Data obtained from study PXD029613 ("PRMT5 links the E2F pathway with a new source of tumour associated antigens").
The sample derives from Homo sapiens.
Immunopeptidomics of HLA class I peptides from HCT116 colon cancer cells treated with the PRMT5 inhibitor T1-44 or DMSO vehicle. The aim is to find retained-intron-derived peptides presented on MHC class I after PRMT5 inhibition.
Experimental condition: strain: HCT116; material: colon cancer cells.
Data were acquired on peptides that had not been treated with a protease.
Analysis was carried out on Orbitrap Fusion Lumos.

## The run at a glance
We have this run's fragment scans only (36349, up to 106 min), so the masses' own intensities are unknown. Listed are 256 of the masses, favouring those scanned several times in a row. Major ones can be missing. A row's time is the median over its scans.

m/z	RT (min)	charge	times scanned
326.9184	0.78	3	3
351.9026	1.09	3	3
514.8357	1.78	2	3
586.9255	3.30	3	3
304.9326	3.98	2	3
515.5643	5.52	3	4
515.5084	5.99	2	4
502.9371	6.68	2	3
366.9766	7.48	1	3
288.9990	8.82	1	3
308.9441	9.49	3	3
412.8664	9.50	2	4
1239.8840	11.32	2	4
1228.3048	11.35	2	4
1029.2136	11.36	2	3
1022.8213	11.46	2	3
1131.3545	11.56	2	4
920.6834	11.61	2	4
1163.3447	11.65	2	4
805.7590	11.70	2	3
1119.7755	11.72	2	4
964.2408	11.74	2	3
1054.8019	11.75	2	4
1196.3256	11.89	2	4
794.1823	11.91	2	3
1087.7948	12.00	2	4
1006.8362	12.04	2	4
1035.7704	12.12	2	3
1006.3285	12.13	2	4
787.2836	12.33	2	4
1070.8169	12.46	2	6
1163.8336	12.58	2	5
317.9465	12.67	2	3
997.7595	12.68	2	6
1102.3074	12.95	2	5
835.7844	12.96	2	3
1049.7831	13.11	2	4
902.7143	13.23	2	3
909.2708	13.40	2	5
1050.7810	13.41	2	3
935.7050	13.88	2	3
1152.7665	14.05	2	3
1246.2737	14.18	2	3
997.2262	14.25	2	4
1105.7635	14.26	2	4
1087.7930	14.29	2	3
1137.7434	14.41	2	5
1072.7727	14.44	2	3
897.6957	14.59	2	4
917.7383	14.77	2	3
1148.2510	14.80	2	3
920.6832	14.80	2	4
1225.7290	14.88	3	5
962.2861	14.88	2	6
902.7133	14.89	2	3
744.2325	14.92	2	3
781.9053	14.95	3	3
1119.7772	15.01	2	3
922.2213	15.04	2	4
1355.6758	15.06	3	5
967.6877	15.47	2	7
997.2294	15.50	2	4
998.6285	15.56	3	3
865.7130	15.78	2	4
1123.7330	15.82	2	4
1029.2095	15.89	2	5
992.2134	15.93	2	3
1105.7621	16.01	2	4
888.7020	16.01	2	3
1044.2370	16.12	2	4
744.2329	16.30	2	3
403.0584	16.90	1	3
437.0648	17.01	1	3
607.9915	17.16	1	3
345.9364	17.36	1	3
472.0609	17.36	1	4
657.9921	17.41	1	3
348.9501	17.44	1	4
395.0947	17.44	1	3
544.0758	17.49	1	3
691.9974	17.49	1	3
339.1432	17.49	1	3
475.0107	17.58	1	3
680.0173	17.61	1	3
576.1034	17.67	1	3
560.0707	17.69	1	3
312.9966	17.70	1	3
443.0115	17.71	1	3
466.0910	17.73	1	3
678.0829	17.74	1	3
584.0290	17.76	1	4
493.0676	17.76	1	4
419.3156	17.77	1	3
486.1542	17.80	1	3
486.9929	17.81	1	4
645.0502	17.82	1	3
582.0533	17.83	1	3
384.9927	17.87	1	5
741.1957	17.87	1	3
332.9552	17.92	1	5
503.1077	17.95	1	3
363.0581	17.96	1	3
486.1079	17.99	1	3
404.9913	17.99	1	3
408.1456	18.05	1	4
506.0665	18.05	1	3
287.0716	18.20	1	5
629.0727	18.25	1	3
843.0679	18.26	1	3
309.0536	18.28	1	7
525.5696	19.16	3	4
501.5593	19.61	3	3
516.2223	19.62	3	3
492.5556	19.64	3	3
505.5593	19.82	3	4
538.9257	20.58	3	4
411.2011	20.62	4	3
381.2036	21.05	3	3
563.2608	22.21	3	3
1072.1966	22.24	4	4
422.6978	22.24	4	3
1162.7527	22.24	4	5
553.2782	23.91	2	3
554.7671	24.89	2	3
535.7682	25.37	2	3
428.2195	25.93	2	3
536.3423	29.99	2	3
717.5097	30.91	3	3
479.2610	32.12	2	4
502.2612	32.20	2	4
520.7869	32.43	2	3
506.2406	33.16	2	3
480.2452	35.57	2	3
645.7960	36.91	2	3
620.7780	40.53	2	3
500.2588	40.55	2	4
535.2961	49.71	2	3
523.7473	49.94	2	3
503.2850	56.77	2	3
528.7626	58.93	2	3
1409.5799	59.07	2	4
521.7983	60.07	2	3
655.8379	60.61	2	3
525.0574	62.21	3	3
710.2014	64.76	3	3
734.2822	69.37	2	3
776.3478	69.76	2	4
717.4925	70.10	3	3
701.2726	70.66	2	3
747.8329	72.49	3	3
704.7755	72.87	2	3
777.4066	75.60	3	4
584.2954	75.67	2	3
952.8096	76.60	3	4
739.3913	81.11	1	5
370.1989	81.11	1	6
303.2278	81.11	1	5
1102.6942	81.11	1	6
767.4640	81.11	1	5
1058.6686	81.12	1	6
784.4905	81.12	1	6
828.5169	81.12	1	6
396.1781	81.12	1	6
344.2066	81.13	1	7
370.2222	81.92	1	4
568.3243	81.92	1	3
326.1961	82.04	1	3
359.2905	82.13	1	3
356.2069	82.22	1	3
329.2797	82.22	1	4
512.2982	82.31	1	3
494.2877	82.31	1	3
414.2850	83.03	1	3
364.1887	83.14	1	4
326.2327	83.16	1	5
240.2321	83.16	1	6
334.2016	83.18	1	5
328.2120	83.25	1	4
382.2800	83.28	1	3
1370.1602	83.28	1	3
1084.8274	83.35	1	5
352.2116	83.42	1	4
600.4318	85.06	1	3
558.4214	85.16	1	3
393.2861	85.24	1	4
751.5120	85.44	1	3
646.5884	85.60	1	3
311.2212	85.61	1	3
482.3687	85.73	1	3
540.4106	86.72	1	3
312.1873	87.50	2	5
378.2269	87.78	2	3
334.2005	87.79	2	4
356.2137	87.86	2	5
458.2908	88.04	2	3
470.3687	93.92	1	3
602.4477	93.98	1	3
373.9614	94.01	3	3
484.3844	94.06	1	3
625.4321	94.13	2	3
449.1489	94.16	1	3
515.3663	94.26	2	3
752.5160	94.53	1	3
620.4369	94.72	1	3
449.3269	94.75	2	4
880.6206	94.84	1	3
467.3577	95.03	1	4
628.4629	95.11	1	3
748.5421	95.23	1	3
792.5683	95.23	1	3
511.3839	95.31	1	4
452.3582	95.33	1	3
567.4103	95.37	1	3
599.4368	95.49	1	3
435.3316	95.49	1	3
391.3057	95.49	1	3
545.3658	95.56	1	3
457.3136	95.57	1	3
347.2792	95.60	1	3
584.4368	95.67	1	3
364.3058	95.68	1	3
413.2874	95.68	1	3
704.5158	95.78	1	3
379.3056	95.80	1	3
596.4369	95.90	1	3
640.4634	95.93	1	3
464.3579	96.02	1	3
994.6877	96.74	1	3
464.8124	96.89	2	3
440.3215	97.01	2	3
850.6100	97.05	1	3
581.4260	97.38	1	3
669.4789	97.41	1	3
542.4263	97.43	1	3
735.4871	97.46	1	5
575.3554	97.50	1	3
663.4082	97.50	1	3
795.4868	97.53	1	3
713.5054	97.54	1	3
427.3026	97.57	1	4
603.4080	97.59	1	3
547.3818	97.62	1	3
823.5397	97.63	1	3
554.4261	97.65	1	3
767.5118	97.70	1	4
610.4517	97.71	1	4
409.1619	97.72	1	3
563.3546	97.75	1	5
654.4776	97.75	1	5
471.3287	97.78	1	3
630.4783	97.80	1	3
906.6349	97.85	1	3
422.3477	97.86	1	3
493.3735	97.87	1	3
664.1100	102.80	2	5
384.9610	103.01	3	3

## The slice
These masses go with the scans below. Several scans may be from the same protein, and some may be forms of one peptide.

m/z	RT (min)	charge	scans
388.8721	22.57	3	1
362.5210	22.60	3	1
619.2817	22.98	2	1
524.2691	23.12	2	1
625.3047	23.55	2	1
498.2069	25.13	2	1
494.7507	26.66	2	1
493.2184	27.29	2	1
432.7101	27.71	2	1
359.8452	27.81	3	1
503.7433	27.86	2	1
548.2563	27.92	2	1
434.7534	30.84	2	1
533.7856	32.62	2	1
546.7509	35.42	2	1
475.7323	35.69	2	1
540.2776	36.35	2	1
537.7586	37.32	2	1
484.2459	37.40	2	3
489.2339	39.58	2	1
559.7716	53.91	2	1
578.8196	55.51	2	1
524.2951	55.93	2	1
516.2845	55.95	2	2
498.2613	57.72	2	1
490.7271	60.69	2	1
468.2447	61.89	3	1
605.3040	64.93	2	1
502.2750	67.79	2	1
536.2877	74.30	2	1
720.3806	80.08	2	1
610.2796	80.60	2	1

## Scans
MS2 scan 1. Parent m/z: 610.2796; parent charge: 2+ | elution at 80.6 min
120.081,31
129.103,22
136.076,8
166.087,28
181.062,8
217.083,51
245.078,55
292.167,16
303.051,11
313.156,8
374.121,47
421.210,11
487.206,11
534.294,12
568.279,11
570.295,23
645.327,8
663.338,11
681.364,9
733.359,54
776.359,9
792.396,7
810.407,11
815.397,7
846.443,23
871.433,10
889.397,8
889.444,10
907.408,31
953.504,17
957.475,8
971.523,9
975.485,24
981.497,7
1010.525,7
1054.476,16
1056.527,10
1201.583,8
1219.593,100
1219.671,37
Marked peaks:
166.087 y1 +F
313.156 y2 +F
570.295 y4 +KE
733.359 y5 +Y
846.443 y6 +I
975.485 y7 +E
245.078 b2 +DE
374.121 b3 +E
487.206 b4 +I
907.408 b7 +YKE
1054.476 b8 +F
957.475 y7-H2O
889.397 b7-H2O
217.083 a2
292.167 int. YK
421.210 int. YKE
534.294 int. EIYK
568.279 int. YKEF
120.081 Imm-F
136.076 Imm-Y
Best candidate: DEEIYKEFF, probability 0.99

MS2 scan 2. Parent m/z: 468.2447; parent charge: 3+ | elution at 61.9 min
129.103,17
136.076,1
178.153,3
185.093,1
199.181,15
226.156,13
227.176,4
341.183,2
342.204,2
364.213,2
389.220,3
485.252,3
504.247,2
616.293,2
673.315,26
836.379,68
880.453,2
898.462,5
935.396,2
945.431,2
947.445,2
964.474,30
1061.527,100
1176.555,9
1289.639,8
Marked peaks:
485.252 y3 +FRY
616.293 y4 +M
673.315 y5 +G
836.379 y6 +Y
964.474 y7 +K
1061.527 y8 +P
1176.555 y9 +D
1289.639 y10 +L
227.176 b2 +LL
342.204 b3 +D
947.445 y7-NH3
199.181 a2
226.156 int. PK
341.183 int. DPK
389.220 int. PKY
504.247 int. DPKY
136.076 Imm-Y
Best candidate: LLDPKYGMFRY, probability 0.99

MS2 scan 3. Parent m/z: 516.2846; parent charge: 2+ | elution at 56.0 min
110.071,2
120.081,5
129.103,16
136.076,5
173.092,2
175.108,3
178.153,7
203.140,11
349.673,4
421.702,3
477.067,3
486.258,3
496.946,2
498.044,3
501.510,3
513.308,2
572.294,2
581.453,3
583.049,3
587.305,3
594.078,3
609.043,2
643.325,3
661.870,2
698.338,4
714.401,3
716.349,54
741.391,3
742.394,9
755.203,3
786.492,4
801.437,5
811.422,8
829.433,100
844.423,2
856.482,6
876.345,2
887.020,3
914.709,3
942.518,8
Marked peaks:
203.140 y2 +LA
486.258 b4
587.305 b5 +T
716.349 b6 +E
829.433 b7 +L
942.518 b8 +L
698.338 b6-H2O
349.673 b6-H2O²⁺
811.422 b7-H2O
801.437 a7
Best candidate: KEEVTELLA, probability 0.99

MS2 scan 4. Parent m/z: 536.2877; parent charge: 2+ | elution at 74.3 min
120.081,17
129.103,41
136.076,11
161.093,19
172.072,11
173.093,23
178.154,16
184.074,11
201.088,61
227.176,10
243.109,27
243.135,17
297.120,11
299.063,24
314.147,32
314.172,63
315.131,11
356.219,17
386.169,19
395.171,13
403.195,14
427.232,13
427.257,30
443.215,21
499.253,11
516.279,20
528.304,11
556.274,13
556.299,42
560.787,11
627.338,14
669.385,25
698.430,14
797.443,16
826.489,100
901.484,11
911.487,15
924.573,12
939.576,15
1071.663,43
Marked peaks:
161.093 y2 +AA
403.195 y5 +AGN
516.279 y6 +L
201.088 b2 +AE
314.172 b3 +I
427.257 b4 +L
556.299 b5 +E
669.385 b6 +L
797.443 b8 +AG
911.487 b9 +N
314.147 y4-H2O
315.131 y4-NH3
386.169 y5-NH3
499.253 y6-NH3
173.093 a2
528.304 a5
172.072 int. GN
227.176 int. IL
243.109 int. AGN
243.135 int. EI
356.219 int. EIL
Best candidate: AEILELAGNAA, probability 0.99

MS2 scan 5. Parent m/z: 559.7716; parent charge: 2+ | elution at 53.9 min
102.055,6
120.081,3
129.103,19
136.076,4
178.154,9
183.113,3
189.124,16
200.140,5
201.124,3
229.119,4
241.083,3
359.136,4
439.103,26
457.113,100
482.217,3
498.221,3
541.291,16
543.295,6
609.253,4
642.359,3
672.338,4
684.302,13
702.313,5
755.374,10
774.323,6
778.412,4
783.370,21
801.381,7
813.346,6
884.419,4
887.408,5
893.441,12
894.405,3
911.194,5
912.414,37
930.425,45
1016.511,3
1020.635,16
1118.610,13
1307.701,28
Marked peaks:
189.124 y2 +VA
702.313 b5
801.381 b6 +V
930.425 b7 +E
241.083 b2-H2O
498.221 b4-H2O
684.302 b5-H2O
783.370 b6-H2O
912.414 b7-H2O
102.055 a1
543.295 int. EKWV
Best candidate: EEEKWVEVA, probability 0.90

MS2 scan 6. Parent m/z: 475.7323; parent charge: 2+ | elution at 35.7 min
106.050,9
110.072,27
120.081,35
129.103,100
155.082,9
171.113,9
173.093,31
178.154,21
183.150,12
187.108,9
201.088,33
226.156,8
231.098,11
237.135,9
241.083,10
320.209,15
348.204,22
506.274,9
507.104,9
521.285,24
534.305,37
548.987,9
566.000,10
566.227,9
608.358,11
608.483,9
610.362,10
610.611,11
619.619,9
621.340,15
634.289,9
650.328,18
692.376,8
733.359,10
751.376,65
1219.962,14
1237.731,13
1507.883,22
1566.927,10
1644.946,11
Marked peaks:
187.108 y2 +PA
534.305 y5 +PLH
621.340 y6 +S
692.376 y7 +A
241.083 b2-H2O
231.098 a2
110.072 Imm-H
Best candidate: EEASPLHPA, probability 0.90

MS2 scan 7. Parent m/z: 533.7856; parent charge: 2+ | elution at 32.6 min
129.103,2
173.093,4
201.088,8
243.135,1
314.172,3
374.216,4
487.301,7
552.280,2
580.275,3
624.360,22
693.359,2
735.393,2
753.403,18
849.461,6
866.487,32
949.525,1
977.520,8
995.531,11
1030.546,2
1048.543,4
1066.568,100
Marked peaks:
374.216 y3 +RQA
487.301 y4 +L
624.360 y5 +H
753.403 y6 +E
866.487 y7 +L
995.531 y8 +E
201.088 b2 +AE
314.172 b3 +L
580.275 b5 +EH
693.359 b6 +L
849.461 b7 +R
977.520 b8 +Q
735.393 y6-H2O
173.093 a2
552.280 a5
949.525 a8
1066.568 p
243.135 int. EL
Best candidate: AELEHLRQA, probability 0.99

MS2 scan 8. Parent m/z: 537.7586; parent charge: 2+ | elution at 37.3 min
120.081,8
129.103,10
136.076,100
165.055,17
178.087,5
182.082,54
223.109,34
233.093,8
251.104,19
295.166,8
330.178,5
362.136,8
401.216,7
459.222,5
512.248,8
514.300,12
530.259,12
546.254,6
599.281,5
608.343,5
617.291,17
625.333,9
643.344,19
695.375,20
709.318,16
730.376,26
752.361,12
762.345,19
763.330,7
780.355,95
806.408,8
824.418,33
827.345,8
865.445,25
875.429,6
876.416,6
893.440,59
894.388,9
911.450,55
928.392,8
Marked peaks:
182.082 y1 +Y
295.166 y2 +I
608.343 y5 +NKA
695.375 y6 +S
824.418 y7 +E
911.450 y8 +S
251.104 b2 +YS
709.318 b6
780.355 b7 +A
893.440 b8 +I
806.408 y7-H2O
233.093 b2-H2O
362.136 b3-H2O
762.345 b7-H2O
763.330 b7-NH3
875.429 b8-H2O
876.416 b8-NH3
223.109 a2
752.361 a7
865.445 a8
330.178 int. SNK
401.216 int. SNKA
459.222 int. ESNK
136.076 Imm-Y
Best candidate: YSESNKAIY, probability 0.99

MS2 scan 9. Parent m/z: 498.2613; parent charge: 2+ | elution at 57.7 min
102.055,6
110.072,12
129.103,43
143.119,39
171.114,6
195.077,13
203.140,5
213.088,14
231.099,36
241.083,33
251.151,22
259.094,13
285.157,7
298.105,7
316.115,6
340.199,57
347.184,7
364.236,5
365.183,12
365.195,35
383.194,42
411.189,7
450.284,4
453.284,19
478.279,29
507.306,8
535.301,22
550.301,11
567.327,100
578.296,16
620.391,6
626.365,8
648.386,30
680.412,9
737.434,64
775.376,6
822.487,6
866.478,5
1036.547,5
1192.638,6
Marked peaks:
203.140 y2 +LA
340.199 y3 +H
453.284 y4 +I
567.327 y5 +N
680.412 y6 +I
737.434 y7 +G
866.478 y8 +E
259.094 b2 +EE
316.115 b3 +G
550.301 y5-NH3
241.083 b2-H2O
298.105 b3-H2O
411.189 b4-H2O
775.376 b7-H2O
102.055 a1
231.099 a2
143.119 int. GI-CO
171.114 int. GI
251.151 int. IH
285.157 int. GIN
364.236 int. IHL
365.195 int. NIH
478.279 int. INIH
110.072 Imm-H
Best candidate: EEGINIHLA, probability 0.99

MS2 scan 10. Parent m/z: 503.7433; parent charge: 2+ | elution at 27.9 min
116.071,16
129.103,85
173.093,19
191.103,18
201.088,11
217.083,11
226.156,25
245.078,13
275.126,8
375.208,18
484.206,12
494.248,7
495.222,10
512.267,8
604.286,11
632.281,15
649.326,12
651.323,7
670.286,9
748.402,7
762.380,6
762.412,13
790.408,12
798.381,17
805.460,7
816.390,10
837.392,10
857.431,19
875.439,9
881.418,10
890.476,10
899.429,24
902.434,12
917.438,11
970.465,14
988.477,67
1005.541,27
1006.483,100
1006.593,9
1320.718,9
Marked peaks:
375.208 y3 +PKM
512.267 y4 +H
649.326 y5 +H
762.412 y6 +I
245.078 b2 +DE
495.222 b4 +IH
632.281 b5 +H
857.431 b7 +PK
217.083 a2
604.286 a5
1006.483 p
Best candidate: DEIHHPKM, probability 0.99

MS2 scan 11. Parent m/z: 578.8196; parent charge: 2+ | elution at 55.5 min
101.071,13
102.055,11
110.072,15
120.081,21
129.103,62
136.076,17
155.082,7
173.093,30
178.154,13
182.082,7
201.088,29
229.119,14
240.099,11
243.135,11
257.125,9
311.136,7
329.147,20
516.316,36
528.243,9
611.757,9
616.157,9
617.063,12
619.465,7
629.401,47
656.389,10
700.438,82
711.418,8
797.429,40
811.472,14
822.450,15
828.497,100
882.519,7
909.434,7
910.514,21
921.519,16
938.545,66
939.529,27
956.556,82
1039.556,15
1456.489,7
Marked peaks:
516.316 y4
629.401 y5 +L
700.438 y6 +A
828.497 y7 +Q
956.556 y8 +Q
201.088 b2 +AE
329.147 b3 +Q
528.243 b5 +QA
797.429 b7 +LR
910.514 b8 +L
1039.556 b9 +E
229.119 y2-H2O
811.472 y7-NH3
938.545 y8-H2O
939.529 y8-NH3
311.136 b3-H2O
173.093 a2
882.519 a8
243.135 int. LE
257.125 int. QQ
101.071 Imm-Q
102.055 Imm-E
Best candidate: AEQQALRLEV, probability 0.99

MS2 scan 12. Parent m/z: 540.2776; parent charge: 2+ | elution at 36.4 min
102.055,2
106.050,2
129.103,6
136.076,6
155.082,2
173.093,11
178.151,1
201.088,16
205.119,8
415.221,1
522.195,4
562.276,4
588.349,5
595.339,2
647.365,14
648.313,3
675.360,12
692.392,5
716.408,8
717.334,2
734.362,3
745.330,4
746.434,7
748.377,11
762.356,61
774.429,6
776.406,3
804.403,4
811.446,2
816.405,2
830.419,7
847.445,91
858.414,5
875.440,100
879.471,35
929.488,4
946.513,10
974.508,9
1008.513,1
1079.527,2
Marked peaks:
106.050 y1 +S
205.119 y2 +V
588.349 y5 +RNI
716.408 y6 +Q
879.471 y7 +Y
1008.513 y8 +E
201.088 b2 +AE
648.313 b5 +YQR
762.356 b6 +N
875.440 b7 +I
974.508 b8 +V
415.221 y4-NH3
745.330 b6-NH3
858.414 b7-NH3
173.093 a2
734.362 a6
847.445 a7
946.513 a8
562.276 int. YQRN
102.055 Imm-E
136.076 Imm-Y
Best candidate: AEYQRNIVS, probability 0.99

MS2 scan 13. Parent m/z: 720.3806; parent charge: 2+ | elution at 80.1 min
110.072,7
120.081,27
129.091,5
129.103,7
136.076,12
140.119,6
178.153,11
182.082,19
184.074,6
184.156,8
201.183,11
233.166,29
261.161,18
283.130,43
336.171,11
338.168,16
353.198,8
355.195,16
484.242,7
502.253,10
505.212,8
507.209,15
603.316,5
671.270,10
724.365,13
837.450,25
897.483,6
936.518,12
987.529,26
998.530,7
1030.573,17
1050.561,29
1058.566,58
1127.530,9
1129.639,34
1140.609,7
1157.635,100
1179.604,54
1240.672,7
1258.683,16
Marked peaks:
182.082 y1 +Y
283.130 y2 +T
724.365 y6
837.450 y7 +I
936.518 y8 +V
1050.561 y9 +N
1179.604 y10 +E
261.161 b2 +FL
603.316 b5 +ENV
987.529 b8 +IRD
1058.566 b9 +A
1157.635 b10 +V
1258.683 b11 +T
1140.609 b10-NH3
1240.672 b11-H2O
233.166 a2
1030.573 a9
1129.639 a10
120.081 Imm-F
136.076 Imm-Y
Best candidate: FLENVIRDAVTY, probability 0.99

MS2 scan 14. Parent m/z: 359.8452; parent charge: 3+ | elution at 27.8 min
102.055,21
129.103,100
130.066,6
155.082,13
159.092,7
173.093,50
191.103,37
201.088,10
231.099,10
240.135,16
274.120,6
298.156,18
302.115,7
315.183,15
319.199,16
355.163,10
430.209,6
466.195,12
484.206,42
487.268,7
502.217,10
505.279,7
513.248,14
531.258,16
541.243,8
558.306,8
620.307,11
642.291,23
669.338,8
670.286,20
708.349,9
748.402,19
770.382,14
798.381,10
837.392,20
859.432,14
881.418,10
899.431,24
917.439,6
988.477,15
Marked peaks:
191.103 y2 +TA
319.199 y3 +K
505.279 y4 +W
620.307 y5 +D
748.402 y6 +K
201.088 b2 +AE
988.477 b8
487.268 y4-H2O
859.432 y7-H2O
173.093 a2
430.209 int. KDW
502.217 int. EEKD
531.258 int. DWKT
558.306 int. KDWK
102.055 Imm-E
159.092 Imm-W
Best candidate: AEEKDWKTA, probability 0.99

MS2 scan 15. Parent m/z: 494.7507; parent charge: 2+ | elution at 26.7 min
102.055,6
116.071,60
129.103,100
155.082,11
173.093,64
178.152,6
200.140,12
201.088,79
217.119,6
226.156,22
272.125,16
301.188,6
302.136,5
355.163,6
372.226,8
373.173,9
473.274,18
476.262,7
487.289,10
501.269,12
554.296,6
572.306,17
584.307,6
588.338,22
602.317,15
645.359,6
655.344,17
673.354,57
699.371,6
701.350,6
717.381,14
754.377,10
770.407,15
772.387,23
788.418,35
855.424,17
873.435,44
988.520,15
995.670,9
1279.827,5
Marked peaks:
116.071 y1 +P
217.119 y2 +T
487.289 y5 +AKA
588.338 y6 +T
717.381 y7 +E
788.418 y8 +A
201.088 b2 +AE
272.125 b3 +A
701.350 b7
772.387 b8 +A
873.435 b9 +T
699.371 y7-H2O
770.407 y8-H2O
754.377 b8-H2O
855.424 b9-H2O
173.093 a2
673.354 a7
200.140 int. AK
301.188 int. TAK
302.136 int. AET
372.226 int. TAKA
373.173 int. AETA
102.055 Imm-E
Best candidate: AEAETAKATP, probability 0.99

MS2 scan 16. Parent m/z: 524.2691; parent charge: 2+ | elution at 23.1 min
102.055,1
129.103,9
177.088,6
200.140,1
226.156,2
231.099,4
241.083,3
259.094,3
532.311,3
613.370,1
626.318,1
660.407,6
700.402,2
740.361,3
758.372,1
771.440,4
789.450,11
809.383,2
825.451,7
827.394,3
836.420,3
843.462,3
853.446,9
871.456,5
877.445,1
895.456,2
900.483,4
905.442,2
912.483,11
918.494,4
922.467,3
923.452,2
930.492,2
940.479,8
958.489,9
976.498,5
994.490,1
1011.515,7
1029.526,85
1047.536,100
Marked peaks:
177.088 y2 +SA
532.311 y5 +KNL
660.407 y6 +K
789.450 y7 +E
918.494 y8 +E
259.094 b2 +EE
758.372 b6
871.456 b7 +L
958.489 b8 +S
771.440 y7-H2O
900.483 y8-H2O
241.083 b2-H2O
626.318 b5-H2O
740.361 b6-H2O
853.446 b7-H2O
940.479 b8-H2O
102.055 a1
231.099 a2
843.462 a7
930.492 a8
1047.536 p
Best candidate: EEEKKNLSA, probability 0.99

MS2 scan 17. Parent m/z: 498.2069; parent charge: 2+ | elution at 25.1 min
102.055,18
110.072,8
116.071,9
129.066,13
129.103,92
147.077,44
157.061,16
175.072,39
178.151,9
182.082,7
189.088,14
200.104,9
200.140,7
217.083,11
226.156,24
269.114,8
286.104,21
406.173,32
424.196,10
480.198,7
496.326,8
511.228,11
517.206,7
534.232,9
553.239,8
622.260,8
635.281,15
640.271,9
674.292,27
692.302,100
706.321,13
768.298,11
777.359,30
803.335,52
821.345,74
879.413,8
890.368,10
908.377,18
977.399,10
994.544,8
Marked peaks:
182.082 y1 +Y
269.114 y2 +S
406.173 y3 +H
534.232 y4 +Q
635.281 y5 +T
692.302 y6 +G
821.345 y7 +E
908.377 y8 +S
175.072 b2 +SS
517.206 y4-NH3
674.292 y6-H2O
803.335 y7-H2O
890.368 y8-H2O
157.061 b2-H2O
286.104 b3-H2O
147.077 a2
189.088 int. SE-CO
217.083 int. SE
424.196 int. GTQH
102.055 Imm-E
110.072 Imm-H
Best candidate: SSEGTQHSY, probability 0.99

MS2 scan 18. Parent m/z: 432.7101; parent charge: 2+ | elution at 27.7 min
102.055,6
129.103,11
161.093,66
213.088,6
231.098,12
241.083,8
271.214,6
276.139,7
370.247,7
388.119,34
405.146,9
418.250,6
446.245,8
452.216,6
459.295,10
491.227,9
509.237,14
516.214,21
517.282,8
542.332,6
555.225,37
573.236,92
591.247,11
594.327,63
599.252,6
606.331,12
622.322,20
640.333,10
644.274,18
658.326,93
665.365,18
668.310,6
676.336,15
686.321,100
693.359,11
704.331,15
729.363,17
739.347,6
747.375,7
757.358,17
Marked peaks:
161.093 y2 +AA
459.295 y5 +KGI
606.331 y6 +M(+15.99)
591.247 b5
704.331 b6 +I
542.332 y6-CH4SO
241.083 b2-H2O
388.119 b3-H2O
516.214 b4-H2O
573.236 b5-H2O
640.333 b6-CH4SO
686.321 b6-H2O
757.358 b7-H2O
102.055 a1
231.098 a2
676.336 a6
276.139 int. M(+15.99)K
370.247 int. KGIA
446.245 int. M(+15.99)KGI
Best candidate: EEM(+15.99)KGIAA, probability 0.99

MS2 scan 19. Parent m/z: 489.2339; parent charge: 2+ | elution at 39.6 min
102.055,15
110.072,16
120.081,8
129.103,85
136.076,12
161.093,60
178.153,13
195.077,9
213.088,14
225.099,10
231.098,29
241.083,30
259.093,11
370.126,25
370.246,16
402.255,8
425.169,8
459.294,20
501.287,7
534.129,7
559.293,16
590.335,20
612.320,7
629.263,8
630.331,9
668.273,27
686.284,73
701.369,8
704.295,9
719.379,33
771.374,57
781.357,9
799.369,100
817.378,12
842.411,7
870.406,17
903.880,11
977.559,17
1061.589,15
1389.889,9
Against scan 18, this peptide measures about 113.05 Da heavier. Shared peaks include that scan's y2 and y5. Shifted by that mass: that scan's b5 to 704.295 (b6 here), b6 to 817.378 (b7 here), y6 to 719.379 (y7 here).
Marked peaks:
161.093 y2 +AA
459.294 y5 +KGI
590.335 y6 +M
719.379 y7 +E
259.093 b2 +EE
704.295 b6
817.378 b7 +I
701.369 y7-H2O
241.083 b2-H2O
370.126 b3-H2O
629.263 b5-H2O
686.284 b6-H2O
799.369 b7-H2O
870.406 b8-H2O
102.055 a1
231.098 a2
370.246 int. KGIA
Best candidate: EEEMKGIAA, probability 0.99

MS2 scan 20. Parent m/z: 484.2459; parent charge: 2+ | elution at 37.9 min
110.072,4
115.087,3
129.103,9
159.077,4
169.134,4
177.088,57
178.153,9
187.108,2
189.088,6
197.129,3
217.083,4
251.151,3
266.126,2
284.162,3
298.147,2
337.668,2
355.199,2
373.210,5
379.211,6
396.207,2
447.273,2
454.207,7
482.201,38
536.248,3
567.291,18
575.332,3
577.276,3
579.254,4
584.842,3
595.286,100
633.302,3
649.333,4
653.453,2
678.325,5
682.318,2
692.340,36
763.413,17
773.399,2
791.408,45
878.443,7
Marked peaks:
177.088 y2 +SA
373.210 y4 +PV
217.083 b2 +SE
482.201 b4 +QH
595.286 b5 +I
298.147 b5²⁺
692.340 b6 +P
791.408 b7 +V
396.207 b7²⁺
878.443 b8 +S
159.077 y2-H2O
355.199 y4-H2O
577.276 b5-H2O
337.668 b6-H2O²⁺
773.399 b7-H2O
189.088 a2
454.207 a4
567.291 a5
763.413 a7
169.134 int. PV-CO
187.108 int. VS
197.129 int. PV
251.151 int. HI
266.126 int. QH
284.162 int. PVS
379.211 int. QHI
447.273 int. HIPV
110.072 Imm-H
Best candidate: SEQHIPVSA, probability 0.99

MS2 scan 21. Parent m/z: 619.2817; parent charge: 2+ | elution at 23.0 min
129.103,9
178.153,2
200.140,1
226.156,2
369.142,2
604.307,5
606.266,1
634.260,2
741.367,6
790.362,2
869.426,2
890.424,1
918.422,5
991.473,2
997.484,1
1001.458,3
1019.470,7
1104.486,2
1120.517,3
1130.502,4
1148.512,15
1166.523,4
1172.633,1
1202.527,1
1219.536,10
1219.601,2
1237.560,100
Marked peaks:
604.307 y5
741.367 y6 +H
869.426 y7 +Q
997.484 y8 +Q
369.142 b3 +(-17.03)-QEQ
634.260 b5 +QH
790.362 b6 +R
918.422 b7 +Q
1019.470 b8 +T
1148.512 b9 +E
1001.458 b8-H2O
1130.502 b9-H2O
606.266 a5
890.424 a7
991.473 a8
1120.517 a9
1237.560 p
Best candidate: (-17.03)-QEQQHRQTEA, probability 0.99

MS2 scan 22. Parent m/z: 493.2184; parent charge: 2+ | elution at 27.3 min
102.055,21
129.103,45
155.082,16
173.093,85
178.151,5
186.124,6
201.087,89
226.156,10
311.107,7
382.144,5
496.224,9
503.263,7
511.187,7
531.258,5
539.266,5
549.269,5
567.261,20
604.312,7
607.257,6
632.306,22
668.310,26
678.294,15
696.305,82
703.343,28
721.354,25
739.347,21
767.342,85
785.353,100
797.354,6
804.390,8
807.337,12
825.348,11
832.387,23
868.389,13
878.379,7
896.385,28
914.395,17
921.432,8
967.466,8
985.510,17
Marked peaks:
785.353 y7
914.395 y8 +E
201.087 b2 +AE
549.269 b5 +GKY
696.305 b6 +M(+15.99)
767.342 b7 +A
896.385 b8 +E
721.354 y7-CH4SO
531.258 b5-H2O
632.306 b6-CH4SO
678.294 b6-H2O
703.343 b7-CH4SO
832.387 b8-CH4SO
878.379 b8-H2O
173.093 a2
668.310 a6
739.347 a7
868.389 a8
186.124 int. GK
311.107 int. YM(+15.99)
382.144 int. YM(+15.99)A
496.224 int. GKYM(+15.99)
511.187 int. YM(+15.99)AE
102.055 Imm-E
Best candidate: AEGKYM(+15.99)AEA, probability 0.99

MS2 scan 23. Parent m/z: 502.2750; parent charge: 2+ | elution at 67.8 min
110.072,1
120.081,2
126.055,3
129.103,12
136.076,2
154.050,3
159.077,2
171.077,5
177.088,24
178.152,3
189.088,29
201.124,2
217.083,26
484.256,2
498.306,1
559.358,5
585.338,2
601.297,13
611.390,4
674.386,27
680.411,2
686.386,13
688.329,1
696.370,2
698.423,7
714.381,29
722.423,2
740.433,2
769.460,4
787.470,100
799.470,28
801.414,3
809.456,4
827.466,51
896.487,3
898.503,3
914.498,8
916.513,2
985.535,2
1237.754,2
Marked peaks:
177.088 y2 +SA
559.358 y5 +RLL
674.386 y6 +D
787.470 y7 +L
916.513 y8 +E
217.083 b2 +SE
601.297 b5 +LDR
714.381 b6 +L
827.466 b7 +L
914.498 b8 +S
159.077 y2-H2O
769.460 y7-H2O
898.503 y8-H2O
696.370 b6-H2O
809.456 b7-H2O
896.487 b8-H2O
189.088 a2
686.386 a6
799.470 a7
201.124 int. LS
498.306 int. LDRL
Best candidate: SELDRLLSA, probability 0.99

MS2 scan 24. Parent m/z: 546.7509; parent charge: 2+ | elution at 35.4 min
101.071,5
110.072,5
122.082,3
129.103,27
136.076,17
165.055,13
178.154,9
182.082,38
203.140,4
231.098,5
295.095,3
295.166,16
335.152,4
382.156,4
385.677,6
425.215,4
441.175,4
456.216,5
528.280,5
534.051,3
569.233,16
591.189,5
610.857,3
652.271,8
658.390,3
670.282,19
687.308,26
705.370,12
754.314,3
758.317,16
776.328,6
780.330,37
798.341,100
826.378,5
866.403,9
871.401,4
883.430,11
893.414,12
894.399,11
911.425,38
Marked peaks:
182.082 y1 +Y
295.166 y2 +L
441.175 b4
569.233 b5 +Q
670.282 b6 +T
798.341 b7 +Q
911.425 b8 +L
456.216 b8²⁺
652.271 b6-H2O
780.330 b7-H2O
893.414 b8-H2O
894.399 b8-NH3
883.430 a8
101.071 Imm-Q
110.072 Imm-H
136.076 Imm-Y
Best candidate: SSEHQTQLY, probability 0.95

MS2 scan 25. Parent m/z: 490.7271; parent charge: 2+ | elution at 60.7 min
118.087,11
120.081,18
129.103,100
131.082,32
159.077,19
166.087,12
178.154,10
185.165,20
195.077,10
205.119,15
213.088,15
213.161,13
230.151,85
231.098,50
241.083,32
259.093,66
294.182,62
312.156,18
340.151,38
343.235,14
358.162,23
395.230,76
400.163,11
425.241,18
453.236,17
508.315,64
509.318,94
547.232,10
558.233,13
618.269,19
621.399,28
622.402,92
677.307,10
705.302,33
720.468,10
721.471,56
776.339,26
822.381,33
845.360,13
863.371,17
Marked peaks:
118.087 y1 +V
205.119 y2 +S
822.381 y7
159.077 b2 +SA
558.233 b5 +FDH
705.302 b6 +F
776.339 b7 +A
863.371 b8 +S
845.360 b8-H2O
131.082 a2
677.307 a6
120.081 Imm-F
Best candidate: SAFDHFASV, probability 0.90

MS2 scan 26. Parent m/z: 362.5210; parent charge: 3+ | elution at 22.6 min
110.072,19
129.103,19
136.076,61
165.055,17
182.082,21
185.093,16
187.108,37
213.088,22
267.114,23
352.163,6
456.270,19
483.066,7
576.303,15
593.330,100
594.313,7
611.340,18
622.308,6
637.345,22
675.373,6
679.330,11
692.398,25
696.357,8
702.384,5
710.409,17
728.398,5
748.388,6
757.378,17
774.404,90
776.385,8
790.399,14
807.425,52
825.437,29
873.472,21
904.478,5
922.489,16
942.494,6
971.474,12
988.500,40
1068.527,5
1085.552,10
Marked peaks:
182.082 y1 +Y
637.345 y5
774.404 y6 +H
873.472 y7 +V
988.500 y8 +D
213.088 b2 +PD
776.385 b7
904.478 b8 +K
757.378 y6-NH3
971.474 y8-NH3
185.093 a2
748.388 a7
1085.552 p
352.163 int. DVH
456.270 int. RNGK
110.072 Imm-H
136.076 Imm-Y
Best candidate: PDVHRNGKY, probability 0.99

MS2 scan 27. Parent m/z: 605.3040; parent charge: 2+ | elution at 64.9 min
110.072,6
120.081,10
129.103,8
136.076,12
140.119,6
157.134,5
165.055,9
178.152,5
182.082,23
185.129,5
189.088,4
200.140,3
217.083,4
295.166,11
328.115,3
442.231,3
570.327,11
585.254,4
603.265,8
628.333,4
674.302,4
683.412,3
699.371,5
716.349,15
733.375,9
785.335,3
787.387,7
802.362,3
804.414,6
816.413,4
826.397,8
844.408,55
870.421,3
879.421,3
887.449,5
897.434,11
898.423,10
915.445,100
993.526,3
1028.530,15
Marked peaks:
182.082 y1 +Y
295.166 y2 +L
993.526 y8
217.083 b2 +DT
603.265 b5 +EKE
716.349 b6 +L
844.408 b7 +Q
915.445 b8 +A
1028.530 b9 +L
328.115 b3-H2O
585.254 b5-H2O
826.397 b7-H2O
897.434 b8-H2O
898.423 b8-NH3
189.088 a2
816.413 a7
887.449 a8
157.134 int. AL-CO
185.129 int. AL
442.231 int. ELQA
136.076 Imm-Y
Best candidate: DTEKELQALY, probability 0.99

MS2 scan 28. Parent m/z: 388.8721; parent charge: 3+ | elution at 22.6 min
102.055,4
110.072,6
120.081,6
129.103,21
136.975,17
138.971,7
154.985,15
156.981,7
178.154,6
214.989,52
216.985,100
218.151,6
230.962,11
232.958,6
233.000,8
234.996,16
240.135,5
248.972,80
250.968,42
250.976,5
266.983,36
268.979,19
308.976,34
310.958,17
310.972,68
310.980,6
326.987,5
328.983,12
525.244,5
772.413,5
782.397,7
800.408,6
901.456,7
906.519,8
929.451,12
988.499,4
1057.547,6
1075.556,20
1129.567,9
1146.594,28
Marked peaks:
218.151 y2 +KA
906.519 y7
1075.556 b8
525.244 b4-H2O
800.408 b6-H2O
929.451 b7-H2O
1057.547 b8-H2O
102.055 a1
120.081 Imm-F
Best candidate: EEQRKFEKA, probability 0.90

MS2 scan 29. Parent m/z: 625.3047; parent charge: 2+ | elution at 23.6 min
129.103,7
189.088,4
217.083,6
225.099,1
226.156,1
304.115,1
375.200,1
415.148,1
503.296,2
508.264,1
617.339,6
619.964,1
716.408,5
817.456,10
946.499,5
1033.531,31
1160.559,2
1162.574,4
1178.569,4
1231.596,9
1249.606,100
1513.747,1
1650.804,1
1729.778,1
Marked peaks:
375.200 y3 +ERA
503.296 y4 +K
617.339 y5 +N
716.408 y6 +V
817.456 y7 +T
946.499 y8 +E
1033.531 y9 +S
1162.574 y10 +E
217.083 b2 +SE
304.115 b3 +S
1160.559 b10
508.264 y9-H2O²⁺
415.148 b4-H2O
189.088 a2
1249.606 p
Best candidate: SESETVNKERA, probability 0.99

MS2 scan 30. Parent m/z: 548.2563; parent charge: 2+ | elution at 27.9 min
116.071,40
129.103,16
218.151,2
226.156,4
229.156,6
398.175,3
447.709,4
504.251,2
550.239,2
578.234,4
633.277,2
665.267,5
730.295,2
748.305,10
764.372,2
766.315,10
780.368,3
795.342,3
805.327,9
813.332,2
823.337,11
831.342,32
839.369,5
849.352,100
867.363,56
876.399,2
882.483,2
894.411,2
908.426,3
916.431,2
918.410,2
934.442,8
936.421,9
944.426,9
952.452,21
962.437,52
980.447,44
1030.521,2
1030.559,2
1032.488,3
Marked peaks:
116.071 y1 +P
229.156 y2 +L
578.234 b5
665.267 b6 +S
766.315 b7 +T
867.363 b8 +T
980.447 b9 +L
748.305 b7-H2O
849.352 b8-H2O
962.437 b9-H2O
550.239 a5
839.369 a8
952.452 a9
Best candidate: SEHSHSTTLP, probability 0.99

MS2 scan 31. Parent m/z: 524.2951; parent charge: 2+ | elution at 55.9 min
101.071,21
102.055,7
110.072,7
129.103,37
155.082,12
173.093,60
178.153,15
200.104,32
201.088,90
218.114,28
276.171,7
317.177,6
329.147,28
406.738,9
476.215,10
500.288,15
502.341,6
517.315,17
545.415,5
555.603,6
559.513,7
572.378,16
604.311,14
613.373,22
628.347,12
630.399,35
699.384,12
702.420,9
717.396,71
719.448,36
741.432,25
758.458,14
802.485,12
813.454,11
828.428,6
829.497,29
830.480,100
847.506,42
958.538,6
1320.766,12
Marked peaks:
218.114 y2 +QA
572.378 y5 +KLI
719.448 y6 +F
847.506 y7 +Q
201.088 b2 +AE
329.147 b3 +Q
476.215 b4 +F
604.311 b5 +K
717.396 b6 +L
830.480 b7 +I
958.538 b8 +Q
200.104 y2-H2O
702.420 y6-NH3
699.384 b6-H2O
813.454 b7-NH3
406.738 b7-H2O²⁺
173.093 a2
802.485 a7
276.171 int. FK
502.341 int. FKLI
517.315 int. QFKL
101.071 Imm-Q
102.055 Imm-E
Best candidate: AEQFKLIQA, probability 0.99

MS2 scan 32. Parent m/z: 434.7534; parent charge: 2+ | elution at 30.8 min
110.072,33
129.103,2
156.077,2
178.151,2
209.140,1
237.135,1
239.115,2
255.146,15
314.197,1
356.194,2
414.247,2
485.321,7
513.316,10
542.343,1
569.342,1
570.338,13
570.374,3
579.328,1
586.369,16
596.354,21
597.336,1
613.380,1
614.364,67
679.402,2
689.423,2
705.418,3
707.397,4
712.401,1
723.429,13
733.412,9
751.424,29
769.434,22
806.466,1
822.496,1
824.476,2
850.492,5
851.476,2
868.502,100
Marked peaks:
255.146 y2 +HV
356.194 y3 +T
712.401 y7
414.247 b4
513.316 b5 +V
614.364 b6 +T
751.424 b7 +H
237.135 y2-H2O
596.354 b6-H2O
597.336 b6-NH3
733.412 b7-H2O
485.321 a5
586.369 a6
723.429 a7
868.502 p
239.115 int. TH
110.072 Imm-H
Best candidate: RLGSVTHV, probability 0.98

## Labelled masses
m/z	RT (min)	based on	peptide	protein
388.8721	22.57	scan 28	EEQRKFEKA	TEP1
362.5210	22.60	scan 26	PDVHRNGKY	CCDC110
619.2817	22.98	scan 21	(-17.03)-QEQQHRQTEA	KIF18A
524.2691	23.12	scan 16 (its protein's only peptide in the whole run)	EEEKKNLSA	TTK (rests on one peptide)
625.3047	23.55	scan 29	SESETVNKERA	ANKLE2
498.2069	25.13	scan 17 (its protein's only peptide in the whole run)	SSEGTQHSY	PLS1 (or a close relative) (rests on one peptide)
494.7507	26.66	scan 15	AEAETAKATP	TCOF1
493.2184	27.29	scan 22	AEGKYM(+15.99)AEA	TOMM70
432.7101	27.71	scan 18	EEM(+15.99)KGIAA	ASAH1
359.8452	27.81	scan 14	AEEKDWKTA	PSMD11
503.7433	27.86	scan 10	DEIHHPKM	DMTF1
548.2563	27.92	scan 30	SEHSHSTTLP	ITGB4
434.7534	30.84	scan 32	RLGSVTHV	SMTN
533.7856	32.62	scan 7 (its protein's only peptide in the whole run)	AELEHLRQA	SKI (rests on one peptide)
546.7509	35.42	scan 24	SSEHQTQLY	CHST11
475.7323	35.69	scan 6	EEASPLHPA	PLEKHM2
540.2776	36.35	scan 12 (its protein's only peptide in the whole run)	AEYQRNIVS	PHLDB2 (rests on one peptide)
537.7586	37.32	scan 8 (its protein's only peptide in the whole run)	YSESNKAIY	LINS1 (rests on one peptide)
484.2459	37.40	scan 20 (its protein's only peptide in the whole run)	SEQHIPVSA	DOCK9 (rests on one peptide)
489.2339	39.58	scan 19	EEEMKGIAA	ASAH1
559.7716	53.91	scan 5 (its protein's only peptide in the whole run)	EEEKWVEVA	IPP (rests on one peptide)
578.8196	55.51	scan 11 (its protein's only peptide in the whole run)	AEQQALRLEV	CARM1 (rests on one peptide)
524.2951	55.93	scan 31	AEQFKLIQA	DNAJC21
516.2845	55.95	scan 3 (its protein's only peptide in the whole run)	KEEVTELLA	POLR2E (rests on one peptide)
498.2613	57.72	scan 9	EEGINIHLA	CSTF3
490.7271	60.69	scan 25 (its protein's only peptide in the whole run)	SAFDHFASV	IFT25 (rests on one peptide)
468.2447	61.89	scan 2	LLDPKYGMFRY	HERC4
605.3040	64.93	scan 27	DTEKELQALY	EIF4G3
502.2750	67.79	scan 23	SELDRLLSA	PLEKHM2
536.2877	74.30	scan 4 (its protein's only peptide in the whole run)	AEILELAGNAA	H2AC7 (or a close relative) (rests on one peptide)
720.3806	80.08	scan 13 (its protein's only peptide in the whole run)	FLENVIRDAVTY	H4C1 (rests on one peptide)
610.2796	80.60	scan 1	DEEIYKEFF	MEN1

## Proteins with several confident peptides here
- Scans 6 and 23: 2 peptides of Pleckstrin homology domain-containing family M member 2 (PLEKHM2, Q8IWE5). These scans cover residues 331-339 and 956-964 of its 1019 residues.
- Scans 18 and 19: 2 peptides of Acid ceramidase (ASAH1, Q13510). These scans cover residues 113-121 of its 395 residues.